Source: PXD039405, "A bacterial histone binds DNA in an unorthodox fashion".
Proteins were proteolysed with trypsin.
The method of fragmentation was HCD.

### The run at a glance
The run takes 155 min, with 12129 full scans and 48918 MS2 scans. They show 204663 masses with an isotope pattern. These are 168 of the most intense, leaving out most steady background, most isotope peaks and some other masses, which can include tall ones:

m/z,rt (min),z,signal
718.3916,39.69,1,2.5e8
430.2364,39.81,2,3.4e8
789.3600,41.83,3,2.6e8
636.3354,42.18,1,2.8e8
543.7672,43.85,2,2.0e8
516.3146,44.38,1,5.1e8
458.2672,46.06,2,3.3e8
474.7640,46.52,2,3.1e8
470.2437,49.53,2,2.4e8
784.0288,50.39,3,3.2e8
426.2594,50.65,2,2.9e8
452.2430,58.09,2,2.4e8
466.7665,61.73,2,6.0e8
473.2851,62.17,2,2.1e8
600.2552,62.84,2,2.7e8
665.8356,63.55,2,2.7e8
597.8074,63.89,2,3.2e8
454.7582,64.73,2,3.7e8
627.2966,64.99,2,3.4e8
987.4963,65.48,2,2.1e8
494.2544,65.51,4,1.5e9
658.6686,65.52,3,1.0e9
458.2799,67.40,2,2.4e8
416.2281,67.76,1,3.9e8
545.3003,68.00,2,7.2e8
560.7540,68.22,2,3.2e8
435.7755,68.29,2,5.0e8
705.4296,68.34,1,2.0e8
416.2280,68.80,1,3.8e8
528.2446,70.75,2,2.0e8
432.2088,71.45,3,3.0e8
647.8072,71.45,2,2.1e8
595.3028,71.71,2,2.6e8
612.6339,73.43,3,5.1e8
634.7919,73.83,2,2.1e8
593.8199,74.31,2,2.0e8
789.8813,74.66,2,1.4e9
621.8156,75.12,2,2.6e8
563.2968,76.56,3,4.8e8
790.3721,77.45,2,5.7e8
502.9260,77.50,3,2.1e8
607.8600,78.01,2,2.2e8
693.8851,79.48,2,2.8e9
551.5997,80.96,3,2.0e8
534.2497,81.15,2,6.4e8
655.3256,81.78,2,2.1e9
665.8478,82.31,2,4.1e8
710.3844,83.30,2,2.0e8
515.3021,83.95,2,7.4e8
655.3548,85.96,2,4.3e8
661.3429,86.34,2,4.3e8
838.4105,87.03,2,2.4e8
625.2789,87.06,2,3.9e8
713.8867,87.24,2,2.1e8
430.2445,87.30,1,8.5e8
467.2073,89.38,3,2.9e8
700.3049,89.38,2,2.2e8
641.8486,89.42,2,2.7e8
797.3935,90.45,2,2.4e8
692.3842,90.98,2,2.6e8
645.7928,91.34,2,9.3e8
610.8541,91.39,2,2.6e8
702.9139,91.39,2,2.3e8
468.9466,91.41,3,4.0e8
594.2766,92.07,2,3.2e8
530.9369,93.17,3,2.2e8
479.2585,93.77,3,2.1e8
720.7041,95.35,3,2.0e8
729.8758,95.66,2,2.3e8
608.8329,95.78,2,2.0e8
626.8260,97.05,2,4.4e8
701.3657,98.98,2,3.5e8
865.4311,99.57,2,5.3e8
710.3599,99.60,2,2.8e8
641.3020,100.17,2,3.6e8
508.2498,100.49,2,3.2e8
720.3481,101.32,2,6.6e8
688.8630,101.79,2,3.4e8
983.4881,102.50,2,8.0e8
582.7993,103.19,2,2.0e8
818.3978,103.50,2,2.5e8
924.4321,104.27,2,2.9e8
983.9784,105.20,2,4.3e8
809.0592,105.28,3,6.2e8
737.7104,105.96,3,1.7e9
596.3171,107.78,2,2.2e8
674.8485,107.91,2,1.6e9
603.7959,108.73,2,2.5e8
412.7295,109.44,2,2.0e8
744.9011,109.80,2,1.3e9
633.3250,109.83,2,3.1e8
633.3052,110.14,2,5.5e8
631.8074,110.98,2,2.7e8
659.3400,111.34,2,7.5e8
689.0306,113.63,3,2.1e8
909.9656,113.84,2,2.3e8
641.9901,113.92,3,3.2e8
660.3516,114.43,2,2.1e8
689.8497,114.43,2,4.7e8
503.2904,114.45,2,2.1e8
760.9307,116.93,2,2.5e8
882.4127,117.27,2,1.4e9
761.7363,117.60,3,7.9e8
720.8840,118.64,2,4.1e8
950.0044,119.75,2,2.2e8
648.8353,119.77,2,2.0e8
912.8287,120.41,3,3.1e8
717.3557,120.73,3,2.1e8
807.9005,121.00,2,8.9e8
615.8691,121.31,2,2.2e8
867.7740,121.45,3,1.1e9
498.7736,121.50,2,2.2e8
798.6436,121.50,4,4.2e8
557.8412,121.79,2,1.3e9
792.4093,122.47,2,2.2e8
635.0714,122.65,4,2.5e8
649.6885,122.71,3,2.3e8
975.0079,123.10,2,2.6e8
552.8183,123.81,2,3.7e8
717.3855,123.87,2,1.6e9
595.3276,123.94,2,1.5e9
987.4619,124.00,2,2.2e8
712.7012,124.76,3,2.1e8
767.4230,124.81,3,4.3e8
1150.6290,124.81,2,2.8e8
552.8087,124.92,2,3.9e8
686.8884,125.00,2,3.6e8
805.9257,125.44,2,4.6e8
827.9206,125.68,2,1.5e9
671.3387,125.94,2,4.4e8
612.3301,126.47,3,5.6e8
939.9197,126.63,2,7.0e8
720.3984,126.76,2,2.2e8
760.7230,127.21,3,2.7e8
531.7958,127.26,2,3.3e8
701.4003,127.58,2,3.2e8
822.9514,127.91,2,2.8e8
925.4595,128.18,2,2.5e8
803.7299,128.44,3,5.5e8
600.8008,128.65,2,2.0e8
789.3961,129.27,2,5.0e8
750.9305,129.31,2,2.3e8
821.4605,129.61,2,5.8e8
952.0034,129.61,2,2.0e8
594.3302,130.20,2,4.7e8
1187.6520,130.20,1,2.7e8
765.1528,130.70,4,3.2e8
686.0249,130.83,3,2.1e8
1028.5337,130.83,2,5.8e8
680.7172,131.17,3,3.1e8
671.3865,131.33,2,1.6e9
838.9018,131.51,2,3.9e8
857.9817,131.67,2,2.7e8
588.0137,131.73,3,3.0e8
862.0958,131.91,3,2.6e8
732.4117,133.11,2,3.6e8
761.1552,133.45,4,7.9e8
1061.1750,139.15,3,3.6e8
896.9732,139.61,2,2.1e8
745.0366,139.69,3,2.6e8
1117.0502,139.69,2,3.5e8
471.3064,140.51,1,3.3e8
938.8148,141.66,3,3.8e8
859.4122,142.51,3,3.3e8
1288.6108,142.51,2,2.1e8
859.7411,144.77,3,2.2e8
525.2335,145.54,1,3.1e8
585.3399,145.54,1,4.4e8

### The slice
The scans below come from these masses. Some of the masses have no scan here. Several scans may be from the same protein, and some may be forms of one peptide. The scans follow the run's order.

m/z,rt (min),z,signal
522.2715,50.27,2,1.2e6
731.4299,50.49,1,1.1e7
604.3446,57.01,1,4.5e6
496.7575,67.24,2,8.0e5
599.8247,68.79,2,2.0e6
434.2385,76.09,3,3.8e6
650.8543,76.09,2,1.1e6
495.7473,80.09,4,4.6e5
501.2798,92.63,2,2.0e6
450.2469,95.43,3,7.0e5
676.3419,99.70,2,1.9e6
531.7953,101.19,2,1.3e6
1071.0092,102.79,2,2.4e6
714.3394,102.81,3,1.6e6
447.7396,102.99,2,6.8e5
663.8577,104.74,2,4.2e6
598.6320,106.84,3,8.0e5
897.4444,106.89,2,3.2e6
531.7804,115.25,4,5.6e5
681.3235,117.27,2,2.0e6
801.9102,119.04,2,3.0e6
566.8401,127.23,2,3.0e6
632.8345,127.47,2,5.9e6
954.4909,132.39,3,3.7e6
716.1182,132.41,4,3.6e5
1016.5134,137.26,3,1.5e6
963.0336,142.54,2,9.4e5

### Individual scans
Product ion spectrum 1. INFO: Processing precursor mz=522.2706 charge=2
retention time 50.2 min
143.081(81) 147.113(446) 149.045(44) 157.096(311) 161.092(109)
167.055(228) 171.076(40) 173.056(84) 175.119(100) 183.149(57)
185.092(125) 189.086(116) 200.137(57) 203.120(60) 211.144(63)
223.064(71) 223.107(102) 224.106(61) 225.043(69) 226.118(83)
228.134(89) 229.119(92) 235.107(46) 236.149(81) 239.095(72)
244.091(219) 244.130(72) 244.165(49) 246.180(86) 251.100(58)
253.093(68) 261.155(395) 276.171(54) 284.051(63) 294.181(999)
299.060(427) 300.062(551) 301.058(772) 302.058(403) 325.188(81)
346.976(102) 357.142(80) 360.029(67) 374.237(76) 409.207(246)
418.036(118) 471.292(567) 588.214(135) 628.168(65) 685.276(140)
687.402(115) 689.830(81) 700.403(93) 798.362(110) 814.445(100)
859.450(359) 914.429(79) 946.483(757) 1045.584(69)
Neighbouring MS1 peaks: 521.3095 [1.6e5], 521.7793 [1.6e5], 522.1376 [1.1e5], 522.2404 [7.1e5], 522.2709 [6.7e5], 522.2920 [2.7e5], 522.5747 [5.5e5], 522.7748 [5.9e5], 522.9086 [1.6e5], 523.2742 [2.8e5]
Labelled peaks: y1 = 147.113, y2 = 246.180, y6 = 687.402, y8 = 859.450, y9 = 946.483, b2 = 185.092, b4 = 357.142, b7 = 685.276, b8 = 798.362, a2 = 157.096, internal GDA = 244.091
Best candidate: PSGDAQELVK (99%)
Source protein: Protein-P-II uridylyltransferase (glnD, Q6MLQ2)

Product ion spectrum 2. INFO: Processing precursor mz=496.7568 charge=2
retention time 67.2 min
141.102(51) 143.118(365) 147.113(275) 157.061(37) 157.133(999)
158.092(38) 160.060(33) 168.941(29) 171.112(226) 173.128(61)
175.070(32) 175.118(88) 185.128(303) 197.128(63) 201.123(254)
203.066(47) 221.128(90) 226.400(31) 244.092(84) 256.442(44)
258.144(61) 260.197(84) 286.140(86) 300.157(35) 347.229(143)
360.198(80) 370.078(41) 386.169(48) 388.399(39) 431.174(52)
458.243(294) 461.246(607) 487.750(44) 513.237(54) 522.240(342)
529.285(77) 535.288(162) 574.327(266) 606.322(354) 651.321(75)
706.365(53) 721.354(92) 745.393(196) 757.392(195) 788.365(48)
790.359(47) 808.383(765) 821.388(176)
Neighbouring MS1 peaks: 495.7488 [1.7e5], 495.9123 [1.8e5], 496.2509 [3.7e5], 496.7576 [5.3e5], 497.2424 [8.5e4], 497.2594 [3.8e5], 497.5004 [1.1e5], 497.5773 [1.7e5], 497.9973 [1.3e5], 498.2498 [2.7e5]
Labelled peaks: y1 = 147.113, y2 = 260.197, y3 = 347.229, y5 = 535.288, y6 = 606.322, y7 = 721.354, y8 = 808.383, y9²⁺ = 461.246, b2 = 185.128, a2 = 157.133, parent-H2O²⁺ = 487.750, internal LS-CO = 173.128, internal SD-CO = 175.070, internal LS = 201.123, internal SD = 203.066, internal DAG = 244.092
Best candidate: ALSDAGMSIK (99%)
Source protein: Protein-P-II uridylyltransferase (glnD, Q6MLQ2)

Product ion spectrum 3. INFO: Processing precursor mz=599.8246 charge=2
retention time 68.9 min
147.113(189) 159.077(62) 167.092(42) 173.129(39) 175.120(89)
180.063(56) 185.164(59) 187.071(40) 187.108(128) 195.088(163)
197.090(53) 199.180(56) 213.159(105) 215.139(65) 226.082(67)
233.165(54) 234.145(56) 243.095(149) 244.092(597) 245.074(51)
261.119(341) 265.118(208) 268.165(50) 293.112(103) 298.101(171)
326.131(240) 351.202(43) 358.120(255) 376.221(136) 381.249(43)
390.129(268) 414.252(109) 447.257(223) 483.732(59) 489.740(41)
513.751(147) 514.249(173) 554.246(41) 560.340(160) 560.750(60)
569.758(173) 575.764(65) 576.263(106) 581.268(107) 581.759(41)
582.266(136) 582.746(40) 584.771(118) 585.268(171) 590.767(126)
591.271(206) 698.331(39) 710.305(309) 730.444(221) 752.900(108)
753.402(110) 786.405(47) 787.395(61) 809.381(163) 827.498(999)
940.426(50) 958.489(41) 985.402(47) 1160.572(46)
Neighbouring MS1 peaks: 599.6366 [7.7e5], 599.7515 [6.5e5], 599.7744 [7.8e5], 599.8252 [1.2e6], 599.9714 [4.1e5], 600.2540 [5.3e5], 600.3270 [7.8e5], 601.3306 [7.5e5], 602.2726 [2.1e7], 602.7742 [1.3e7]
Labelled peaks: y1 = 147.113, y4 = 376.221, y5 = 447.257, y6 = 560.340, y8 = 730.444, y9 = 827.498, y9²⁺ = 414.252, b3 = 244.092, b3-H2O = 226.082, internal PGL = 268.165, internal PGLL = 381.249
Best candidate: GADQPGLLASAAK (99%)
Source protein: Protein-P-II uridylyltransferase (glnD, Q6MLQ2)

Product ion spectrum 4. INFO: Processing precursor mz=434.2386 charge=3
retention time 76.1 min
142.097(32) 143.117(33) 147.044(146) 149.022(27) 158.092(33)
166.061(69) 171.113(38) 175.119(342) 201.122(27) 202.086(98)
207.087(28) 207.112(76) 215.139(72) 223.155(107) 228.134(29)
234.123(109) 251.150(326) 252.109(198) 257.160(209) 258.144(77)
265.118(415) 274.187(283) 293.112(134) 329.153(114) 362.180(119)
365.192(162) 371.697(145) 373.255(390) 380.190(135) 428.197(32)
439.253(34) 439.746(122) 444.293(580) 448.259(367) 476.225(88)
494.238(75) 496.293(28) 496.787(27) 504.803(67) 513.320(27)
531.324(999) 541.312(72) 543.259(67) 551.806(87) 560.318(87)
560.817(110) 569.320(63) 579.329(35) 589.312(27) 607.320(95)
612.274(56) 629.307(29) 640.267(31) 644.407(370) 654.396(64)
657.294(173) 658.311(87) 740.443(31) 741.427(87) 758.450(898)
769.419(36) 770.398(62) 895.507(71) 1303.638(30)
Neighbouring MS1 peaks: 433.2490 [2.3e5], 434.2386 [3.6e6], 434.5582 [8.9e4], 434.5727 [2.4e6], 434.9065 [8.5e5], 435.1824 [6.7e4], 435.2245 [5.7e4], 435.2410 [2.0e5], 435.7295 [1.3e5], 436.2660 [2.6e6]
Labelled peaks: y1 = 175.119, y2 = 274.187, y3 = 373.255, y4 = 444.293, y5 = 531.324, y6 = 644.407, y7 = 758.450, y8 = 895.507, y8²⁺ = 448.259, y9²⁺ = 504.803, y10²⁺ = 569.320, b2 = 293.112, b4 = 543.259, b5 = 657.294, b5²⁺ = 329.153, y1-NH3 = 158.092, y2-NH3 = 257.160, y5-H2O = 513.320, y7-H2O = 740.443, y7-NH3 = 741.427, y8-H2O²⁺ = 439.253, y8-NH3²⁺ = 439.746, y9-NH3²⁺ = 496.293, y10-H2O²⁺ = 560.318, b5-NH3 = 640.267, a2 = 265.118, a5 = 629.307, internal AV-CO = 143.117, internal AV = 171.113, internal LS = 201.122, internal LH-CO = 223.155, internal NL = 228.134, internal LH = 251.150, internal HN = 252.109, internal SAV = 258.144, internal ELH-H2O = 362.180, internal LHN = 365.192, internal ELH = 380.190, internal ELHN = 494.238, y10-H2O²⁺ iso1 = 560.817
Best candidate: YELHNLSAVVR (99%)
Source protein: Outer membrane lipoprotein BamD-like domain-containing protein (Bd2102, Q6MLB2)

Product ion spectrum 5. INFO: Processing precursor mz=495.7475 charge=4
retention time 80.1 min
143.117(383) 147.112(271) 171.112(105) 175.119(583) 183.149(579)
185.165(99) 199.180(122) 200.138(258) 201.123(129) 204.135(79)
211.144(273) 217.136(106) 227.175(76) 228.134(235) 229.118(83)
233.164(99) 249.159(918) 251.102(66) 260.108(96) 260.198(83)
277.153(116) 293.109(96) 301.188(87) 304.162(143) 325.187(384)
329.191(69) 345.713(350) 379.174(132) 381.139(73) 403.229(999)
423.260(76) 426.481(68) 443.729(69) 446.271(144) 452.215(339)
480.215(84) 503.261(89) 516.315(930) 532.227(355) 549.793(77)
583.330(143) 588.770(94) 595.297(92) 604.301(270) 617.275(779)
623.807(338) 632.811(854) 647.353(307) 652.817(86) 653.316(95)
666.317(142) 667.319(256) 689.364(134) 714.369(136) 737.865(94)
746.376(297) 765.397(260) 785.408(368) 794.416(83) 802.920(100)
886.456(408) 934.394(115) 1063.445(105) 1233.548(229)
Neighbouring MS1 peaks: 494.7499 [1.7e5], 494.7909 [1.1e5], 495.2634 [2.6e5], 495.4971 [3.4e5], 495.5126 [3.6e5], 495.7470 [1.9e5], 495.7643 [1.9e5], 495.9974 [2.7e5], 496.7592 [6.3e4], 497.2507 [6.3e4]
Labelled peaks: y1 = 175.119, y2 = 304.162, y3 = 403.229, y4 = 516.315, y5 = 647.353, b2 = 171.112, b10 = 1063.445, b10²⁺ = 532.227, b11²⁺ = 588.770, b12 = 1233.548, b12²⁺ = 617.275, a2 = 143.117
Best candidate: GLESAEHHSDLGVMIVER via the M+1 peak (99%)
Source protein: Protein-P-II uridylyltransferase (glnD, Q6MLQ2)

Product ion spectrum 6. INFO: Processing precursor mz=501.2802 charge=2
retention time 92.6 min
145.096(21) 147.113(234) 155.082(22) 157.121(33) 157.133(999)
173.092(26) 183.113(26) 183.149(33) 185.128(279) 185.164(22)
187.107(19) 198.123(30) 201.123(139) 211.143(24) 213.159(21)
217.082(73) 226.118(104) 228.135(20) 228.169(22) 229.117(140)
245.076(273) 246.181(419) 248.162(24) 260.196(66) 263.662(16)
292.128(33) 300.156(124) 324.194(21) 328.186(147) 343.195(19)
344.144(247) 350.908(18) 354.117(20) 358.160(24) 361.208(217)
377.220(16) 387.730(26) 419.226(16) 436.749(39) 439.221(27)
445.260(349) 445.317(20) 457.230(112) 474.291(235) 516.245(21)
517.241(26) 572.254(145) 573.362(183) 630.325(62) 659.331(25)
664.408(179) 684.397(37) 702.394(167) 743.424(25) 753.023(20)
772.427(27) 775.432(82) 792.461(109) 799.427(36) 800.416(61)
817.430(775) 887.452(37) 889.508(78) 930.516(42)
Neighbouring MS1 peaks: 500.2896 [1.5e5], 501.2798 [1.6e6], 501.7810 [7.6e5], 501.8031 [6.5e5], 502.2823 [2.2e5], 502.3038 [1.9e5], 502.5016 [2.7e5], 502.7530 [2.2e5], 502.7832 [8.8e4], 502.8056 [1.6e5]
Labelled peaks: y1 = 147.113, y2 = 246.181, y3 = 361.208, y4 = 474.291, y5 = 573.362, y7 = 817.430, y8 = 930.516, b2 = 185.128, b3 = 300.156, y2-H2O = 228.169, y3-H2O = 343.195, y6-H2O = 684.397, y7-H2O = 799.427, a2 = 157.133, internal VL-CO = 185.164, internal LD-CO = 201.123, internal VL = 213.159, internal DE-CO = 217.082, internal LD = 229.117, internal DE = 245.076, internal VLD = 328.186, internal DEV = 344.144, internal LDE = 358.160, internal LDEV = 457.230
Best candidate: ALDEVLDVK (99%)
Source protein: Protein-P-II uridylyltransferase (glnD, Q6MLQ2)

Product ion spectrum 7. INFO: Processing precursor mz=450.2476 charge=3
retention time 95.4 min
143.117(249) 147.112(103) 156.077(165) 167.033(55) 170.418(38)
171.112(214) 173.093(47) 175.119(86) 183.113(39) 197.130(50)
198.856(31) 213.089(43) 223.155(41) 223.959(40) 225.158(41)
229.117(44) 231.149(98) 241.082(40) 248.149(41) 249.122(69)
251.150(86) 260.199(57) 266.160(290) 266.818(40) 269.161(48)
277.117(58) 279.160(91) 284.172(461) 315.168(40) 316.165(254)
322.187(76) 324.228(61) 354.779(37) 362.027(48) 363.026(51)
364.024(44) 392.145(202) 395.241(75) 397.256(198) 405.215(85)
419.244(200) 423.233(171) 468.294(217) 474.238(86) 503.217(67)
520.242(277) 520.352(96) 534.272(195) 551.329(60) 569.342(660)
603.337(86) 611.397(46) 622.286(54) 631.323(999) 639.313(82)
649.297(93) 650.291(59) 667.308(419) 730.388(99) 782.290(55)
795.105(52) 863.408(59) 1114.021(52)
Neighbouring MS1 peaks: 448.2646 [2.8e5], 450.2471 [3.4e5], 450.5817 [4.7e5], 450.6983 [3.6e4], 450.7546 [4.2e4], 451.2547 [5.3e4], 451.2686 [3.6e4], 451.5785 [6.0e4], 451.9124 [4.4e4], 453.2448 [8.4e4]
Labelled peaks: y1 = 147.112, y2 = 284.172, y3 = 397.256, y4 = 468.294, y5 = 569.342, b3 = 405.215, b4 = 520.242, b5 = 667.308, y2-H2O = 266.160, y5-H2O = 551.329, b4-NH3 = 503.217, b5-H2O = 649.297, a5 = 639.313, internal ALH = 322.187, internal FED = 392.145, internal TALH = 423.233
Best candidate: KFEDFLTALHK (99%)
Source protein: Protein-P-II uridylyltransferase (glnD, Q6MLQ2)

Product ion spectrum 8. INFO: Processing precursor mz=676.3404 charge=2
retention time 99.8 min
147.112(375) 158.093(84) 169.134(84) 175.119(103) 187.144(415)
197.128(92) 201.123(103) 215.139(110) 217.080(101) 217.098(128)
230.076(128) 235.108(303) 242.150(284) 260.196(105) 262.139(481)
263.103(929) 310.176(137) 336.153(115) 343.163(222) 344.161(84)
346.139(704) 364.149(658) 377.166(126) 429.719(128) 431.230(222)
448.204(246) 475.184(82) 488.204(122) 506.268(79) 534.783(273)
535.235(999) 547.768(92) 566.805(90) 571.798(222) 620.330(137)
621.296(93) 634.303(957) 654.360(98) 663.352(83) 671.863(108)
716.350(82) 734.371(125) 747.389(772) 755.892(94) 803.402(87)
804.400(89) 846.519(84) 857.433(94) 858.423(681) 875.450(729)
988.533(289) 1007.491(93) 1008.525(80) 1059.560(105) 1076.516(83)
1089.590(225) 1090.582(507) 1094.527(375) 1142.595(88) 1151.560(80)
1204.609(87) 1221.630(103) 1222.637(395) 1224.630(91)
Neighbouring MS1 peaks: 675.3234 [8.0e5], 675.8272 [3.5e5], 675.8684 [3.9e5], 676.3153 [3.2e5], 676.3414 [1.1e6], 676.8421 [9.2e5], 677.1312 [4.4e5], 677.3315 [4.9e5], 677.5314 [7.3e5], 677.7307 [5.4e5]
Labelled peaks: y1 = 147.112, y2 = 262.139, y3 = 377.166, y4 = 448.204, y5 = 535.235, y6 = 634.303, y7 = 747.389, y8 = 875.450, y9 = 988.533, y10 = 1089.590, y11 = 1204.609, b2 = 263.103, b3 = 364.149, y8-H2O = 857.433, y8-NH3 = 858.423, y8-NH3²⁺ = 429.719, b3-H2O = 346.139, a2 = 235.108, a3 = 336.153, internal TI-CO = 187.144, internal TI-H2O = 197.128, internal TI = 215.139, internal DT = 217.080, internal IQ = 242.150
Best candidate: FDTIQIVSADDK (99%)
Source protein: Protein-P-II uridylyltransferase (glnD, Q6MLQ2)

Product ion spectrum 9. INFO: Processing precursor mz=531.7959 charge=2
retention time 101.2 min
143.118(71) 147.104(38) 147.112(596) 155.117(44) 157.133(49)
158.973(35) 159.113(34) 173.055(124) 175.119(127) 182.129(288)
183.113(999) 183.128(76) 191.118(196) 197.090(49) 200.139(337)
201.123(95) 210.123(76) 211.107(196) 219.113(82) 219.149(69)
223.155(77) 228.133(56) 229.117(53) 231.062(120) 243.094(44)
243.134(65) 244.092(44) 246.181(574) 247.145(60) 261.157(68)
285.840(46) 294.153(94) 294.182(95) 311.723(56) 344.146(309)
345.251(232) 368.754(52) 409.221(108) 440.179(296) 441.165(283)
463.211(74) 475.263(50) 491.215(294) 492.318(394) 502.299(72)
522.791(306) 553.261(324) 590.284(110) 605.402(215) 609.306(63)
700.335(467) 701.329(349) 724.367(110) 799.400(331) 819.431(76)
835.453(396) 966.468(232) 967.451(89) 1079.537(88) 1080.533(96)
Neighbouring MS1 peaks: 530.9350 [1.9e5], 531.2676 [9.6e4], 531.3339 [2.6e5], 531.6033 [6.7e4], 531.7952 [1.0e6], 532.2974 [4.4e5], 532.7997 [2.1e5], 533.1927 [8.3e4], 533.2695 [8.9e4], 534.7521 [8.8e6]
Labelled peaks: y1 = 147.112, y2 = 246.181, y3 = 345.251, y4 = 492.318, y5 = 605.402, y7 = 835.453, b2 = 228.133, y7-H2O²⁺ = 409.221, b2-H2O = 210.123, b2-NH3 = 211.107, b4-H2O = 440.179, b4-NH3 = 441.165, b5-H2O = 553.261, b6-H2O = 700.335, b7-H2O = 799.400, a2 = 200.139, parent-H2O²⁺ = 522.791, internal DI-CO = 201.123, internal FV-CO = 219.149, internal DI = 229.117, internal DD = 231.062, internal FV = 247.145, internal IF = 261.157, internal DDI = 344.146, internal DDIF = 491.215
Best candidate: QVDDIFVVK (99%)
Source protein: Protein-P-II uridylyltransferase (glnD, Q6MLQ2)

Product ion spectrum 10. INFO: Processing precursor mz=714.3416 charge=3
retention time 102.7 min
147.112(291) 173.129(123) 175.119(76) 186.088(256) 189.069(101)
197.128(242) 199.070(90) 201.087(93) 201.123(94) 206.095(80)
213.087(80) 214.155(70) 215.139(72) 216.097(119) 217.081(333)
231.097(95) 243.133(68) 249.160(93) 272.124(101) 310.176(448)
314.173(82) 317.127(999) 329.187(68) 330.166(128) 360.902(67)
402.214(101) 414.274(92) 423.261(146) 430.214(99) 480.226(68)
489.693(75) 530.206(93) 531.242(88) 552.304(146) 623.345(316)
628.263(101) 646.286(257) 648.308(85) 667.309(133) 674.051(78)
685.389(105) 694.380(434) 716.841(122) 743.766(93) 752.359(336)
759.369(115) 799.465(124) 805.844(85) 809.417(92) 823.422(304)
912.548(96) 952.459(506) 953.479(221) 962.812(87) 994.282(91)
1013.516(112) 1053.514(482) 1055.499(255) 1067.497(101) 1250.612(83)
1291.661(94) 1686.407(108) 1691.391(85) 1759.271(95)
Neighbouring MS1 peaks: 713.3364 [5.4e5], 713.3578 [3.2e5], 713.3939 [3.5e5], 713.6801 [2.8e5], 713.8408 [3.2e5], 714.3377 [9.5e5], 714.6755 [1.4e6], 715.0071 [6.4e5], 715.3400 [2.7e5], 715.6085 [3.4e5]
Labelled peaks: y1 = 147.112, y2 = 310.176, y3 = 423.261, y4 = 552.304, y5 = 623.345, y6 = 694.380, y7 = 823.422, y8 = 952.459, y9 = 1053.514, b2 = 189.069, b3 = 317.127, b4 = 430.214, b6 = 646.286, b7 = 759.369, y11-H2O = 1250.612, a4 = 402.214, internal IS-CO = 173.129, internal GQ = 186.088, internal SE-H2O = 199.070, internal EA = 201.087, internal IS = 201.123, internal TE-H2O = 213.087, internal EI-CO = 215.139, internal SQ = 216.097, internal SE = 217.081, internal TE = 231.097, internal EI = 243.133, internal EAA = 272.124, internal AEI = 314.173, internal ISE = 330.166
Best candidate: MGQISEINSQTEEAAEIYK (99%)
Source protein: Outer membrane lipoprotein BamD-like domain-containing protein (Bd2102, Q6MLB2)

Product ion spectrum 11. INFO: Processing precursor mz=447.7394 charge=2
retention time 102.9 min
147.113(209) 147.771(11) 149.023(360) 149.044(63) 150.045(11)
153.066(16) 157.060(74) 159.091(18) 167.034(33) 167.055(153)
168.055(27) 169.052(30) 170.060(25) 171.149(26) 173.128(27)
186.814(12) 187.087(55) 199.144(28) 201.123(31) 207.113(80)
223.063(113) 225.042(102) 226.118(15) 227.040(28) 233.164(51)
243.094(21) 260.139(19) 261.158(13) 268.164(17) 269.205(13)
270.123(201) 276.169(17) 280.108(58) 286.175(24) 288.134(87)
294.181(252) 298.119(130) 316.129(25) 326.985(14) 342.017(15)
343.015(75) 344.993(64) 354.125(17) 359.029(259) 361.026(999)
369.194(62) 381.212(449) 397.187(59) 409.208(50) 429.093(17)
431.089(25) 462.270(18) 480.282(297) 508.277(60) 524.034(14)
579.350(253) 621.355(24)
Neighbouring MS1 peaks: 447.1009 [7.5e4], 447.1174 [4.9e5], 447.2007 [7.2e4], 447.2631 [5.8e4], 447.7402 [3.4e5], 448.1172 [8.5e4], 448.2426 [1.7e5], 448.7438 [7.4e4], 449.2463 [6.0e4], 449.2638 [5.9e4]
Labelled peaks: y1 = 147.113, y2 = 294.181, y3 = 381.212, y4 = 480.282, y5 = 579.350, b2 = 316.129, y2-H2O = 276.169, y4-H2O = 462.270, b2-H2O = 298.119, b3-H2O = 397.187, a2 = 288.134, internal VVS-H2O = 268.164, internal VVS = 286.175, immonium W = 159.091
Best candidate: EWVVSFK (99%)
Source protein: Protein-P-II uridylyltransferase (glnD, Q6MLQ2)

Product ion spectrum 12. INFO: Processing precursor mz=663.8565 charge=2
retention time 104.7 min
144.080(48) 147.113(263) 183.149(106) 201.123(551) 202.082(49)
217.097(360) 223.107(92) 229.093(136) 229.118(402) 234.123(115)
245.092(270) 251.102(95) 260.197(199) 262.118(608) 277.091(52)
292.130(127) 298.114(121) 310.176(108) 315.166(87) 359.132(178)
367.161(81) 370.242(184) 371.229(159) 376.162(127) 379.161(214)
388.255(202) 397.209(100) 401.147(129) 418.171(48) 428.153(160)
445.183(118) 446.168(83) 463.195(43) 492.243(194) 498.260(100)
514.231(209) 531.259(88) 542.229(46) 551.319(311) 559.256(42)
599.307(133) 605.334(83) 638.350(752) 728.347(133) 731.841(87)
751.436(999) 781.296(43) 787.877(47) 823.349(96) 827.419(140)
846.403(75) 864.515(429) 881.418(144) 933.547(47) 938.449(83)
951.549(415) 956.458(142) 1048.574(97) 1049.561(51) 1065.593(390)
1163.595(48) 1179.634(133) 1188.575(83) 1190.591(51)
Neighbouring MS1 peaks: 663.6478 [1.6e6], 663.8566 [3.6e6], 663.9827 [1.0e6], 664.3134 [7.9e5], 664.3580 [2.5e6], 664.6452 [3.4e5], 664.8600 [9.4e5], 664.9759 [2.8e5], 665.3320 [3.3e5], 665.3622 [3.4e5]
Labelled peaks: y1 = 147.113, y2 = 260.197, y3 = 388.255, y4 = 551.319, y5 = 638.350, y6 = 751.436, y7 = 864.515, y8 = 951.549, y9 = 1065.593, y10 = 1179.634, b2 = 262.118, b3 = 376.162, b4 = 463.195, y3-H2O = 370.242, y3-NH3 = 371.229, y8-H2O = 933.547, y9-NH3 = 1048.574, b2-NH3 = 245.092, b3-NH3 = 359.132, b4-H2O = 445.183, b4-NH3 = 446.168, b5-NH3 = 559.256, a2 = 234.123, internal SL = 201.123, internal NS = 202.082, internal SY-CO = 223.107, internal NN = 229.093, internal SY = 251.102, internal YQ = 292.130, internal NSL = 315.166, internal SYQ = 379.161, internal LSYQ = 492.243
Best candidate: FNNSLLSYQLK (99%)
Source protein: Outer membrane lipoprotein BamD-like domain-containing protein (Bd2102, Q6MLB2)

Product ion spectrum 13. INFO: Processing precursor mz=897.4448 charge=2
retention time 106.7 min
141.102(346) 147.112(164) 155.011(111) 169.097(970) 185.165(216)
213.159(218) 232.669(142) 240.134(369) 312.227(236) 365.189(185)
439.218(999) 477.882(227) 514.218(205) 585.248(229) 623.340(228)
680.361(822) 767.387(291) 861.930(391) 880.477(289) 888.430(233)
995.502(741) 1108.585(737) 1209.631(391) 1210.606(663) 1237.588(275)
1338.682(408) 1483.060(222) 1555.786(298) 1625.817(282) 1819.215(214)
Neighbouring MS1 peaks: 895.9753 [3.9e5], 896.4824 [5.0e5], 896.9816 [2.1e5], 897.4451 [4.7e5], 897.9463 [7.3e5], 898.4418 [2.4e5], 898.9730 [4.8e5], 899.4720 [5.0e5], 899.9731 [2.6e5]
Labelled peaks: y1 = 147.112, y3 = 439.218, y5 = 623.340, y6 = 680.361, y7 = 767.387, y8 = 880.477, y9 = 995.502, y10 = 1108.585, y11 = 1209.631, y12 = 1338.682, y16²⁺ = 861.930, b2 = 169.097, b3 = 240.134, b6 = 585.248, a2 = 141.102, parent-H2O²⁺ = 888.430
Best candidate: APASEETLDLSGAIYEK (99%)
Source protein: Outer membrane lipoprotein BamD-like domain-containing protein (Bd2102, Q6MLB2)

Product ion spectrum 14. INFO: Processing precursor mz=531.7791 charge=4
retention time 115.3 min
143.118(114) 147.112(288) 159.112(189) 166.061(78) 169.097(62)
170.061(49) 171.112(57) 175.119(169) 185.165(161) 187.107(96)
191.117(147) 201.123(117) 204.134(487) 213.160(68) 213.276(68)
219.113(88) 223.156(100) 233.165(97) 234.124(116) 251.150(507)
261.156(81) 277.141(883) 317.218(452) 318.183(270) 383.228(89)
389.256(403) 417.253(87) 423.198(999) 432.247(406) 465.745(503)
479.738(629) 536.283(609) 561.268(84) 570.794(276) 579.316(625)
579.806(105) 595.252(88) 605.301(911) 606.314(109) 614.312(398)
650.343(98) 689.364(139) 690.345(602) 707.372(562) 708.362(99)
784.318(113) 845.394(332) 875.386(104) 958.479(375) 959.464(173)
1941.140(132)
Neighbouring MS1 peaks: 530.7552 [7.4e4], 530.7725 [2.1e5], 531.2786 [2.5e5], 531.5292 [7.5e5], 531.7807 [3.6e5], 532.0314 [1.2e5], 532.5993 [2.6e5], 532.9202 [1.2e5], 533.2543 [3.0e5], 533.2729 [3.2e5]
Labelled peaks: y1 = 147.112, y2 = 204.134, y3 = 317.218, y3²⁺ = 159.112, y4 = 432.247, y5 = 579.316, y6 = 707.372, b2 = 251.150, b5 = 536.283, b8 = 845.394, b8²⁺ = 423.198, b9 = 958.479, b9²⁺ = 479.738, b11²⁺ = 579.806, b14²⁺ = 708.362, y2-NH3 = 187.107, y6-H2O = 689.364, y6-NH3 = 690.345, b11-H2O²⁺ = 570.794, b12-H2O²⁺ = 614.312, a2 = 223.156, internal AV-CO = 143.118, internal AV = 171.112, internal LS = 201.123
Best candidate: LHLDGHGDILSSAVQFDLGK via the M+2 peak (99%)
Source protein: Protein-P-II uridylyltransferase (glnD, Q6MLQ2)

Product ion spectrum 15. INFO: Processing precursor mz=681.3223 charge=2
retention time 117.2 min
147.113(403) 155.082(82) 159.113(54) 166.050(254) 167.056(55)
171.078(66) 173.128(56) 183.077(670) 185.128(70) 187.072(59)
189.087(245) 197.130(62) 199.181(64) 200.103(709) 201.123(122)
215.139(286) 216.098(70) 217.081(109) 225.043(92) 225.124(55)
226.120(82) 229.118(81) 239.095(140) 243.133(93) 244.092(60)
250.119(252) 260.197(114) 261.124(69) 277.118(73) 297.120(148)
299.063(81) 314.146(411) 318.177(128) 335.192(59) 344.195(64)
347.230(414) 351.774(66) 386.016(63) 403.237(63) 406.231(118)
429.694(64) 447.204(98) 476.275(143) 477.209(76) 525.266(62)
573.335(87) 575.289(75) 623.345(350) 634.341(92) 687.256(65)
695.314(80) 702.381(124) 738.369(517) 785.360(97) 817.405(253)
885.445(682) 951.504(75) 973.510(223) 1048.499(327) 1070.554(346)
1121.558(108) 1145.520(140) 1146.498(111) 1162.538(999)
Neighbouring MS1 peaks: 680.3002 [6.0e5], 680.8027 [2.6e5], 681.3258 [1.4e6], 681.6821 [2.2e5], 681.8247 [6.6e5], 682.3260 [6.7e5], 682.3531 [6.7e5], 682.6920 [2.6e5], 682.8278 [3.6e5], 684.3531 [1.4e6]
Labelled peaks: y1 = 147.113, y2 = 260.197, y3 = 347.230, y4 = 476.275, y5 = 623.345, y6 = 738.369, y7 = 885.445, y8 = 1048.499, y9 = 1162.538, b2 = 200.103, b3 = 314.146, b4 = 477.209, y9-NH3 = 1145.520, b2-NH3 = 183.077, b3-NH3 = 297.120, internal SL-CO = 173.128, internal ES-CO = 189.087, internal SL = 201.123, internal ES = 217.081, internal FE = 277.118
Best candidate: AQNYFDFESLK (99%)
Source protein: Protein-P-II uridylyltransferase (glnD, Q6MLQ2)

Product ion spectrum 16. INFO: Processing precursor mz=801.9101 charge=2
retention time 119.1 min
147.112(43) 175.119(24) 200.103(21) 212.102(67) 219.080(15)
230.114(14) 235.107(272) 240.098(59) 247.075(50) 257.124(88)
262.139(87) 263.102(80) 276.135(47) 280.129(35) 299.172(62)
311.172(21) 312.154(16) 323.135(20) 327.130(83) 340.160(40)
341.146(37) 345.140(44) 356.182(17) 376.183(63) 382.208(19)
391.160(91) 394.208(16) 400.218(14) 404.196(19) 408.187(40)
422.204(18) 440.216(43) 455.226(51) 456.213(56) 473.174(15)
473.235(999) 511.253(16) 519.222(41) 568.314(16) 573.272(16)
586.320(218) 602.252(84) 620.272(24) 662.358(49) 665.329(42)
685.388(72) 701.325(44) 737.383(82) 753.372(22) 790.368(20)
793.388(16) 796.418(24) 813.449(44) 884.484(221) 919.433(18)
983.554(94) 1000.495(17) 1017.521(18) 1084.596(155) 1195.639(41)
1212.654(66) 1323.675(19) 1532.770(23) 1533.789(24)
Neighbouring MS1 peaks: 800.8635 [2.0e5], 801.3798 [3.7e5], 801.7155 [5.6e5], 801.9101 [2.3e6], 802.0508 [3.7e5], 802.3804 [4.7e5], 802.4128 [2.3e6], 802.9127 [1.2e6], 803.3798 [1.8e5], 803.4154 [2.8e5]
Labelled peaks: y1 = 147.112, y2 = 262.139, y3 = 376.183, y4 = 473.235, y5 = 586.320, y6 = 685.388, y7 = 813.449, y8 = 884.484, y9 = 983.554, y10 = 1084.596, y11 = 1212.654, b2 = 263.102, b3 = 391.160, b4 = 519.222, b5 = 620.272, b7 = 790.368, y4-H2O = 455.226, y4-NH3 = 456.213, y5-H2O = 568.314, y7-NH3 = 796.418, y11-NH3 = 1195.639, y12-NH3²⁺ = 662.358, b5-H2O = 602.252, b6-H2O = 701.325, b12-H2O = 1323.675, a2 = 235.107, parent-NH3²⁺ = 793.388, internal AQ = 200.103, internal PN = 212.102, internal QT = 230.114, internal QQ = 257.124, internal FQ = 276.135, internal VAQ = 299.172, internal PND = 327.130, internal QTVA = 400.218, internal FQQ = 404.196, internal LPND = 440.216
Best candidate: DFQQTVAQVLPNDK (99%)
Source protein: Outer membrane lipoprotein BamD-like domain-containing protein (Bd2102, Q6MLB2)

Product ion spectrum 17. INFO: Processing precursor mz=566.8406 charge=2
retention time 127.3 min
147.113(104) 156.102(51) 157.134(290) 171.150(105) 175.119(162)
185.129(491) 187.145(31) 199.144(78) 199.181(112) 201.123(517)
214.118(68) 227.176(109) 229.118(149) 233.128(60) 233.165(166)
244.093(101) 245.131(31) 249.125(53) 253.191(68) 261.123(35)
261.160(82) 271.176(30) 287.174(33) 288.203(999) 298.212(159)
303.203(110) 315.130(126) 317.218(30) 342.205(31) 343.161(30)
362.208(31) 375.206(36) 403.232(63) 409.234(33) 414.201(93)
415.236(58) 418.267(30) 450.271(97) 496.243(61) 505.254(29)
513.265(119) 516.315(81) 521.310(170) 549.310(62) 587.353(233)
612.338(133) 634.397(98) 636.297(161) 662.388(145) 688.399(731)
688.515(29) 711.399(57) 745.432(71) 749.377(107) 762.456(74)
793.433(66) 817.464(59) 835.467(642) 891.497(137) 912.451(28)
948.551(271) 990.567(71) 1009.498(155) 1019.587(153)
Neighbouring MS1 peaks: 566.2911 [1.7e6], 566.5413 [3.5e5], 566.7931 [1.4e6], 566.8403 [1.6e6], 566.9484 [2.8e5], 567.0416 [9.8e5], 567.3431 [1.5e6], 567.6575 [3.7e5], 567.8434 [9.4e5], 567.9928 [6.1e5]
Labelled peaks: y1 = 175.119, y2 = 288.203, y3 = 403.232, y4 = 516.315, y5 = 587.353, y6 = 688.399, y7 = 835.467, y8 = 948.551, y9 = 1019.587, b2 = 185.129, b3 = 298.212, y2-NH3 = 271.176, y7-H2O = 817.464, y7-H2O²⁺ = 409.234, a2 = 157.134, internal ID-CO = 201.123, internal ID = 229.118, internal LF-CO = 233.165, internal FT = 249.125, internal LF = 261.160, internal IDI = 342.205, internal LFT = 362.208
Best candidate: LALFTAIDIR (99%)
Source protein: Protein-P-II uridylyltransferase (glnD, Q6MLQ2)
Likely also present: VVVNEAVVEQIAFGVK (3+), giving y1 = 147.113, b2 = 199.144, y3 = 303.203, y4 = 450.271, y5 = 521.310, b6 = 612.338, y6 = 634.397, b7 = 711.399, y7 = 762.456, y8 = 891.497, y9 = 990.567

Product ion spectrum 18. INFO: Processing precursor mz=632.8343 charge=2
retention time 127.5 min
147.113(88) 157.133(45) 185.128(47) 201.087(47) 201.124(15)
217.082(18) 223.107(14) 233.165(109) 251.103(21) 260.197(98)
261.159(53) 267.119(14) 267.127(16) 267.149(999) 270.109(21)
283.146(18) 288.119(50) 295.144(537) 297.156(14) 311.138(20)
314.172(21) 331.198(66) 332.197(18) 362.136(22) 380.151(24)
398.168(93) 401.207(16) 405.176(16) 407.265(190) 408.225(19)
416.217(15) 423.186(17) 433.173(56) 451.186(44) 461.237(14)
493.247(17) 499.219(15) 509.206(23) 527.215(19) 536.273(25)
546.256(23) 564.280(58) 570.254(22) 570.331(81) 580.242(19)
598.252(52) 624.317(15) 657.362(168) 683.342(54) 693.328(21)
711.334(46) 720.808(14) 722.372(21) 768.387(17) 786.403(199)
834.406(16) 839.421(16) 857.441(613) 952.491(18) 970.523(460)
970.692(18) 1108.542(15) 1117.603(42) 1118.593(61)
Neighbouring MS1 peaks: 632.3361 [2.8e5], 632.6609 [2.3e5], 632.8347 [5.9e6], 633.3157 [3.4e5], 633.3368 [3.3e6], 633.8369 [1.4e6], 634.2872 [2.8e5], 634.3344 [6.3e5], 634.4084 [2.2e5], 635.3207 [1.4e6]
Labelled peaks: y1 = 147.113, y2 = 260.197, y3 = 407.265, y4 = 570.331, y5 = 657.362, y6 = 786.403, y7 = 857.441, y8 = 970.523, b2 = 295.144, b3 = 408.225, y6-H2O = 768.387, y7-H2O = 839.421, a2 = 267.149, parent-NH3²⁺ = 624.317, internal IA-CO = 157.133, internal IA = 185.128, internal AE = 201.087, internal ES = 217.082, internal SY-CO = 223.107, internal FI-CO = 233.165, internal SY = 251.103, internal FI = 261.159, internal AES-H2O = 270.109, internal YF-CO = 283.146, internal AES = 288.119, internal YF = 311.138, internal IAE = 314.172, internal FIA = 332.197, internal SYF = 398.168, internal FIAE = 461.237, internal ESYF = 527.215
Best candidate: FFIAESYFLK (99%)
Source protein: Outer membrane lipoprotein BamD-like domain-containing protein (Bd2102, Q6MLB2)

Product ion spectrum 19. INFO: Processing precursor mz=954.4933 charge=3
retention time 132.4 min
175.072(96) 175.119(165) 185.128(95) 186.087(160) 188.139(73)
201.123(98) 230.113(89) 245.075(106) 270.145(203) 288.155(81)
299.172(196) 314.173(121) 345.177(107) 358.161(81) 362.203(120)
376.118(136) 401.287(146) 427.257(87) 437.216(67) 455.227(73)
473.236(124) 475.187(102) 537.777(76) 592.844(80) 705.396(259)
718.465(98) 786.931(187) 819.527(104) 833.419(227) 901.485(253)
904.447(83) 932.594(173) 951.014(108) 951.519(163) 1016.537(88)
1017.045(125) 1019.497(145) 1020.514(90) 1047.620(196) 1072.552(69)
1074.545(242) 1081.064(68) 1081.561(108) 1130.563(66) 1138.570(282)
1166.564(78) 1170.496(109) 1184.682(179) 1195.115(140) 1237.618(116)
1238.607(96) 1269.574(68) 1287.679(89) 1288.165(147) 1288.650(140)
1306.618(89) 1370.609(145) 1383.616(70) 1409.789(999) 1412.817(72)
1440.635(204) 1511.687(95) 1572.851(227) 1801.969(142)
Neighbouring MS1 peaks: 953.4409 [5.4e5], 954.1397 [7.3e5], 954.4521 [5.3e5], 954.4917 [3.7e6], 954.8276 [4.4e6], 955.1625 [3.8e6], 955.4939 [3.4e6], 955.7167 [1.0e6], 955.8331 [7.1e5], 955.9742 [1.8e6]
Labelled peaks: y1 = 175.119, y3 = 401.287, y6 = 718.465, y8 = 932.594, y9 = 1047.620, y10 = 1184.682, y10²⁺ = 592.844, y12 = 1409.789, y12²⁺ = 705.396, y13 = 1572.851, y13²⁺ = 786.931, y15 = 1801.969, y15²⁺ = 901.485, y16²⁺ = 951.014, y17²⁺ = 1016.537, y18²⁺ = 1081.064, y19²⁺ = 1138.570, y20²⁺ = 1195.115, b2 = 175.072, b3 = 288.155, b4 = 345.177, b5 = 473.236, y18-NH3²⁺ = 1072.552, b3-H2O = 270.145, b5-H2O = 455.227, internal GQ = 186.087, internal SL = 201.123, internal TQ = 230.113, internal DE = 245.075, internal LGQ = 299.172, internal IDE = 358.161, internal DEM = 376.118, internal DEMV = 475.187, y16²⁺ iso1 = 951.519, y17²⁺ iso1 = 1017.045, y18²⁺ iso1 = 1081.561
Best candidate: SSLGQIDEMVTQYPQHDLTGFILLR (99%)
Source protein: Outer membrane lipoprotein BamD-like domain-containing protein (Bd2102, Q6MLB2)

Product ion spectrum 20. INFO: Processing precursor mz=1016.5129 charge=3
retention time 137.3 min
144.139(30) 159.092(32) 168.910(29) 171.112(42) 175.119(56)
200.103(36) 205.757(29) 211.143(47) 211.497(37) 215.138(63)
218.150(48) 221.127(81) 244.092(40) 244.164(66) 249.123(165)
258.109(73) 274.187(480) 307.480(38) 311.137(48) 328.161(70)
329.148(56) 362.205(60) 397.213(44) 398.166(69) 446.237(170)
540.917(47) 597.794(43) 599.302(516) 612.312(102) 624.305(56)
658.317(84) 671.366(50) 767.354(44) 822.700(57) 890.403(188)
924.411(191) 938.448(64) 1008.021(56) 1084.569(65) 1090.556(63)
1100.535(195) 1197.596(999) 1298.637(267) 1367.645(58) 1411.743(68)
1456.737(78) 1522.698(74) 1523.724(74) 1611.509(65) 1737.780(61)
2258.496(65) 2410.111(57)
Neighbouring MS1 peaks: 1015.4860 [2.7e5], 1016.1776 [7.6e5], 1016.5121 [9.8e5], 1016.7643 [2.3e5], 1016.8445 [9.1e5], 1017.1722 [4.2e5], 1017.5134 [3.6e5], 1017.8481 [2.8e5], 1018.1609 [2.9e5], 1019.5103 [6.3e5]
Labelled peaks: y1 = 175.119, y2 = 274.187, y4 = 446.237, y6 = 658.317, y8 = 890.403, y10 = 1100.535, y11 = 1197.596, y11²⁺ = 599.302, y12 = 1298.637, y13 = 1411.743, b2 = 249.123, b3 = 362.205, b8 = 938.448, b13 = 1522.698, a2 = 221.127, internal QA = 200.103, internal PL = 211.143, internal LT = 215.138, internal EQ = 258.109, internal AEQ-H2O = 311.137, internal QQA = 328.161, internal AEQ = 329.148
Best candidate: TFLTAEQFQQAQEILTPPLMTPDGDVR via the M+1 peak (99%)
Source protein: Protein-P-II uridylyltransferase (glnD, Q6MLQ2)

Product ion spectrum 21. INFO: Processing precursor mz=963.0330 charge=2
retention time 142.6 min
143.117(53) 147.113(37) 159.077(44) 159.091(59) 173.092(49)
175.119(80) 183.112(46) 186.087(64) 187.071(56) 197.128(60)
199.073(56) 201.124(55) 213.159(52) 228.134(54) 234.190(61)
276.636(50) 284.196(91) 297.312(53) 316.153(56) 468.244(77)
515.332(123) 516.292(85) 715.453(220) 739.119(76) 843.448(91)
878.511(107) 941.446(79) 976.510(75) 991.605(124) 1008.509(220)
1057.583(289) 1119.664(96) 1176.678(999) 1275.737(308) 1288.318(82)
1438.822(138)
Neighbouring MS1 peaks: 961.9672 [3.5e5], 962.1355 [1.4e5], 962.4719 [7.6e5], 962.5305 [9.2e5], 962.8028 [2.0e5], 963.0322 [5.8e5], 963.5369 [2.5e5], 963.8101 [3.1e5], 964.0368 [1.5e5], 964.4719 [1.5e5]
Labelled peaks: y1 = 175.119, y5 = 515.332, y7 = 715.453, y8 = 878.511, y9 = 991.605, y10 = 1119.664, y11 = 1176.678, y12 = 1275.737, y13 = 1438.822, b3 = 284.196, b5-H2O = 468.244, a2 = 143.117, internal LS-H2O = 183.112, internal GQ = 186.087, internal LS = 201.124, internal GLG = 228.134, internal LSD = 316.153
Best candidate: GLLSDYVGQLYSLGLGIR via the M+1 peak (99%)
Source protein: Protein-P-II uridylyltransferase (glnD, Q6MLQ2)

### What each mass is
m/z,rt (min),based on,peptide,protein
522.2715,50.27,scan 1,PSGDAQELVK,glnD
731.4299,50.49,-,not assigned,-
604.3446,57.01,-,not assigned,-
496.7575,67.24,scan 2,ALSDAGMSIK,glnD
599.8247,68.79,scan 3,GADQPGLLASAAK,glnD
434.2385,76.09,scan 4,YELHNLSAVVR,Outer membrane lipoprotein BamD-like domain-containing protein (Q6MLB2)
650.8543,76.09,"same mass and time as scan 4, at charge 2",YELHNLSAVVR,Outer membrane lipoprotein BamD-like domain-containing protein (Q6MLB2)
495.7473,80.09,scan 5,GLESAEHHSDLGVMIVER via the M+1 peak,glnD
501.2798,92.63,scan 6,ALDEVLDVK,glnD
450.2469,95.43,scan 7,KFEDFLTALHK,glnD
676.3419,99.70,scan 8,FDTIQIVSADDK,glnD
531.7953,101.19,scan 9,QVDDIFVVK,glnD
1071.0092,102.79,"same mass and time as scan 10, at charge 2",MGQISEINSQTEEAAEIYK,Outer membrane lipoprotein BamD-like domain-containing protein (Q6MLB2)
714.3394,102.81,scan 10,MGQISEINSQTEEAAEIYK,Outer membrane lipoprotein BamD-like domain-containing protein (Q6MLB2)
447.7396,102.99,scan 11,EWVVSFK,glnD
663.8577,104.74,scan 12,FNNSLLSYQLK,Outer membrane lipoprotein BamD-like domain-containing protein (Q6MLB2)
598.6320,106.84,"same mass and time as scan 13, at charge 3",APASEETLDLSGAIYEK,Outer membrane lipoprotein BamD-like domain-containing protein (Q6MLB2)
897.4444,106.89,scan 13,APASEETLDLSGAIYEK,Outer membrane lipoprotein BamD-like domain-containing protein (Q6MLB2)
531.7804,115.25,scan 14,LHLDGHGDILSSAVQFDLGK via the M+2 peak,glnD
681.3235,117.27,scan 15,AQNYFDFESLK,glnD
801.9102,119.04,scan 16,DFQQTVAQVLPNDK,Outer membrane lipoprotein BamD-like domain-containing protein (Q6MLB2)
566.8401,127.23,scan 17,LALFTAIDIR,glnD
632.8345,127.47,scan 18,FFIAESYFLK,Outer membrane lipoprotein BamD-like domain-containing protein (Q6MLB2)
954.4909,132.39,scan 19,SSLGQIDEMVTQYPQHDLTGFILLR,Outer membrane lipoprotein BamD-like domain-containing protein (Q6MLB2)
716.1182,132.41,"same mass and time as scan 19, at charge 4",SSLGQIDEMVTQYPQHDLTGFILLR,Outer membrane lipoprotein BamD-like domain-containing protein (Q6MLB2)
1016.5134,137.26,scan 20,TFLTAEQFQQAQEILTPPLMTPDGDVR via the M+1 peak,glnD
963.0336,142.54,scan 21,GLLSDYVGQLYSLGLGIR via the M+1 peak,glnD

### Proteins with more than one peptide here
- Scans 1, 2, 3, 5, 6, 7, 8, 9, 11, 14, 15, 17, 20 and 21: 14 peptides of Protein-P-II uridylyltransferase (glnD, Q6MLQ2). These scans cover residues 5-31, 235-254, 303-313, 346-354, 444-461, 517-526, 553-563, 629-646, 692-733 and 743-761 of its 769 residues.
- Scans 4, 10, 12, 13, 16, 18 and 19: 7 peptides of Outer membrane lipoprotein BamD-like domain-containing protein (Bd2102, Q6MLB2). These scans cover residues 52-76, 82-109, 144-153 and 158-201 of its 224 residues.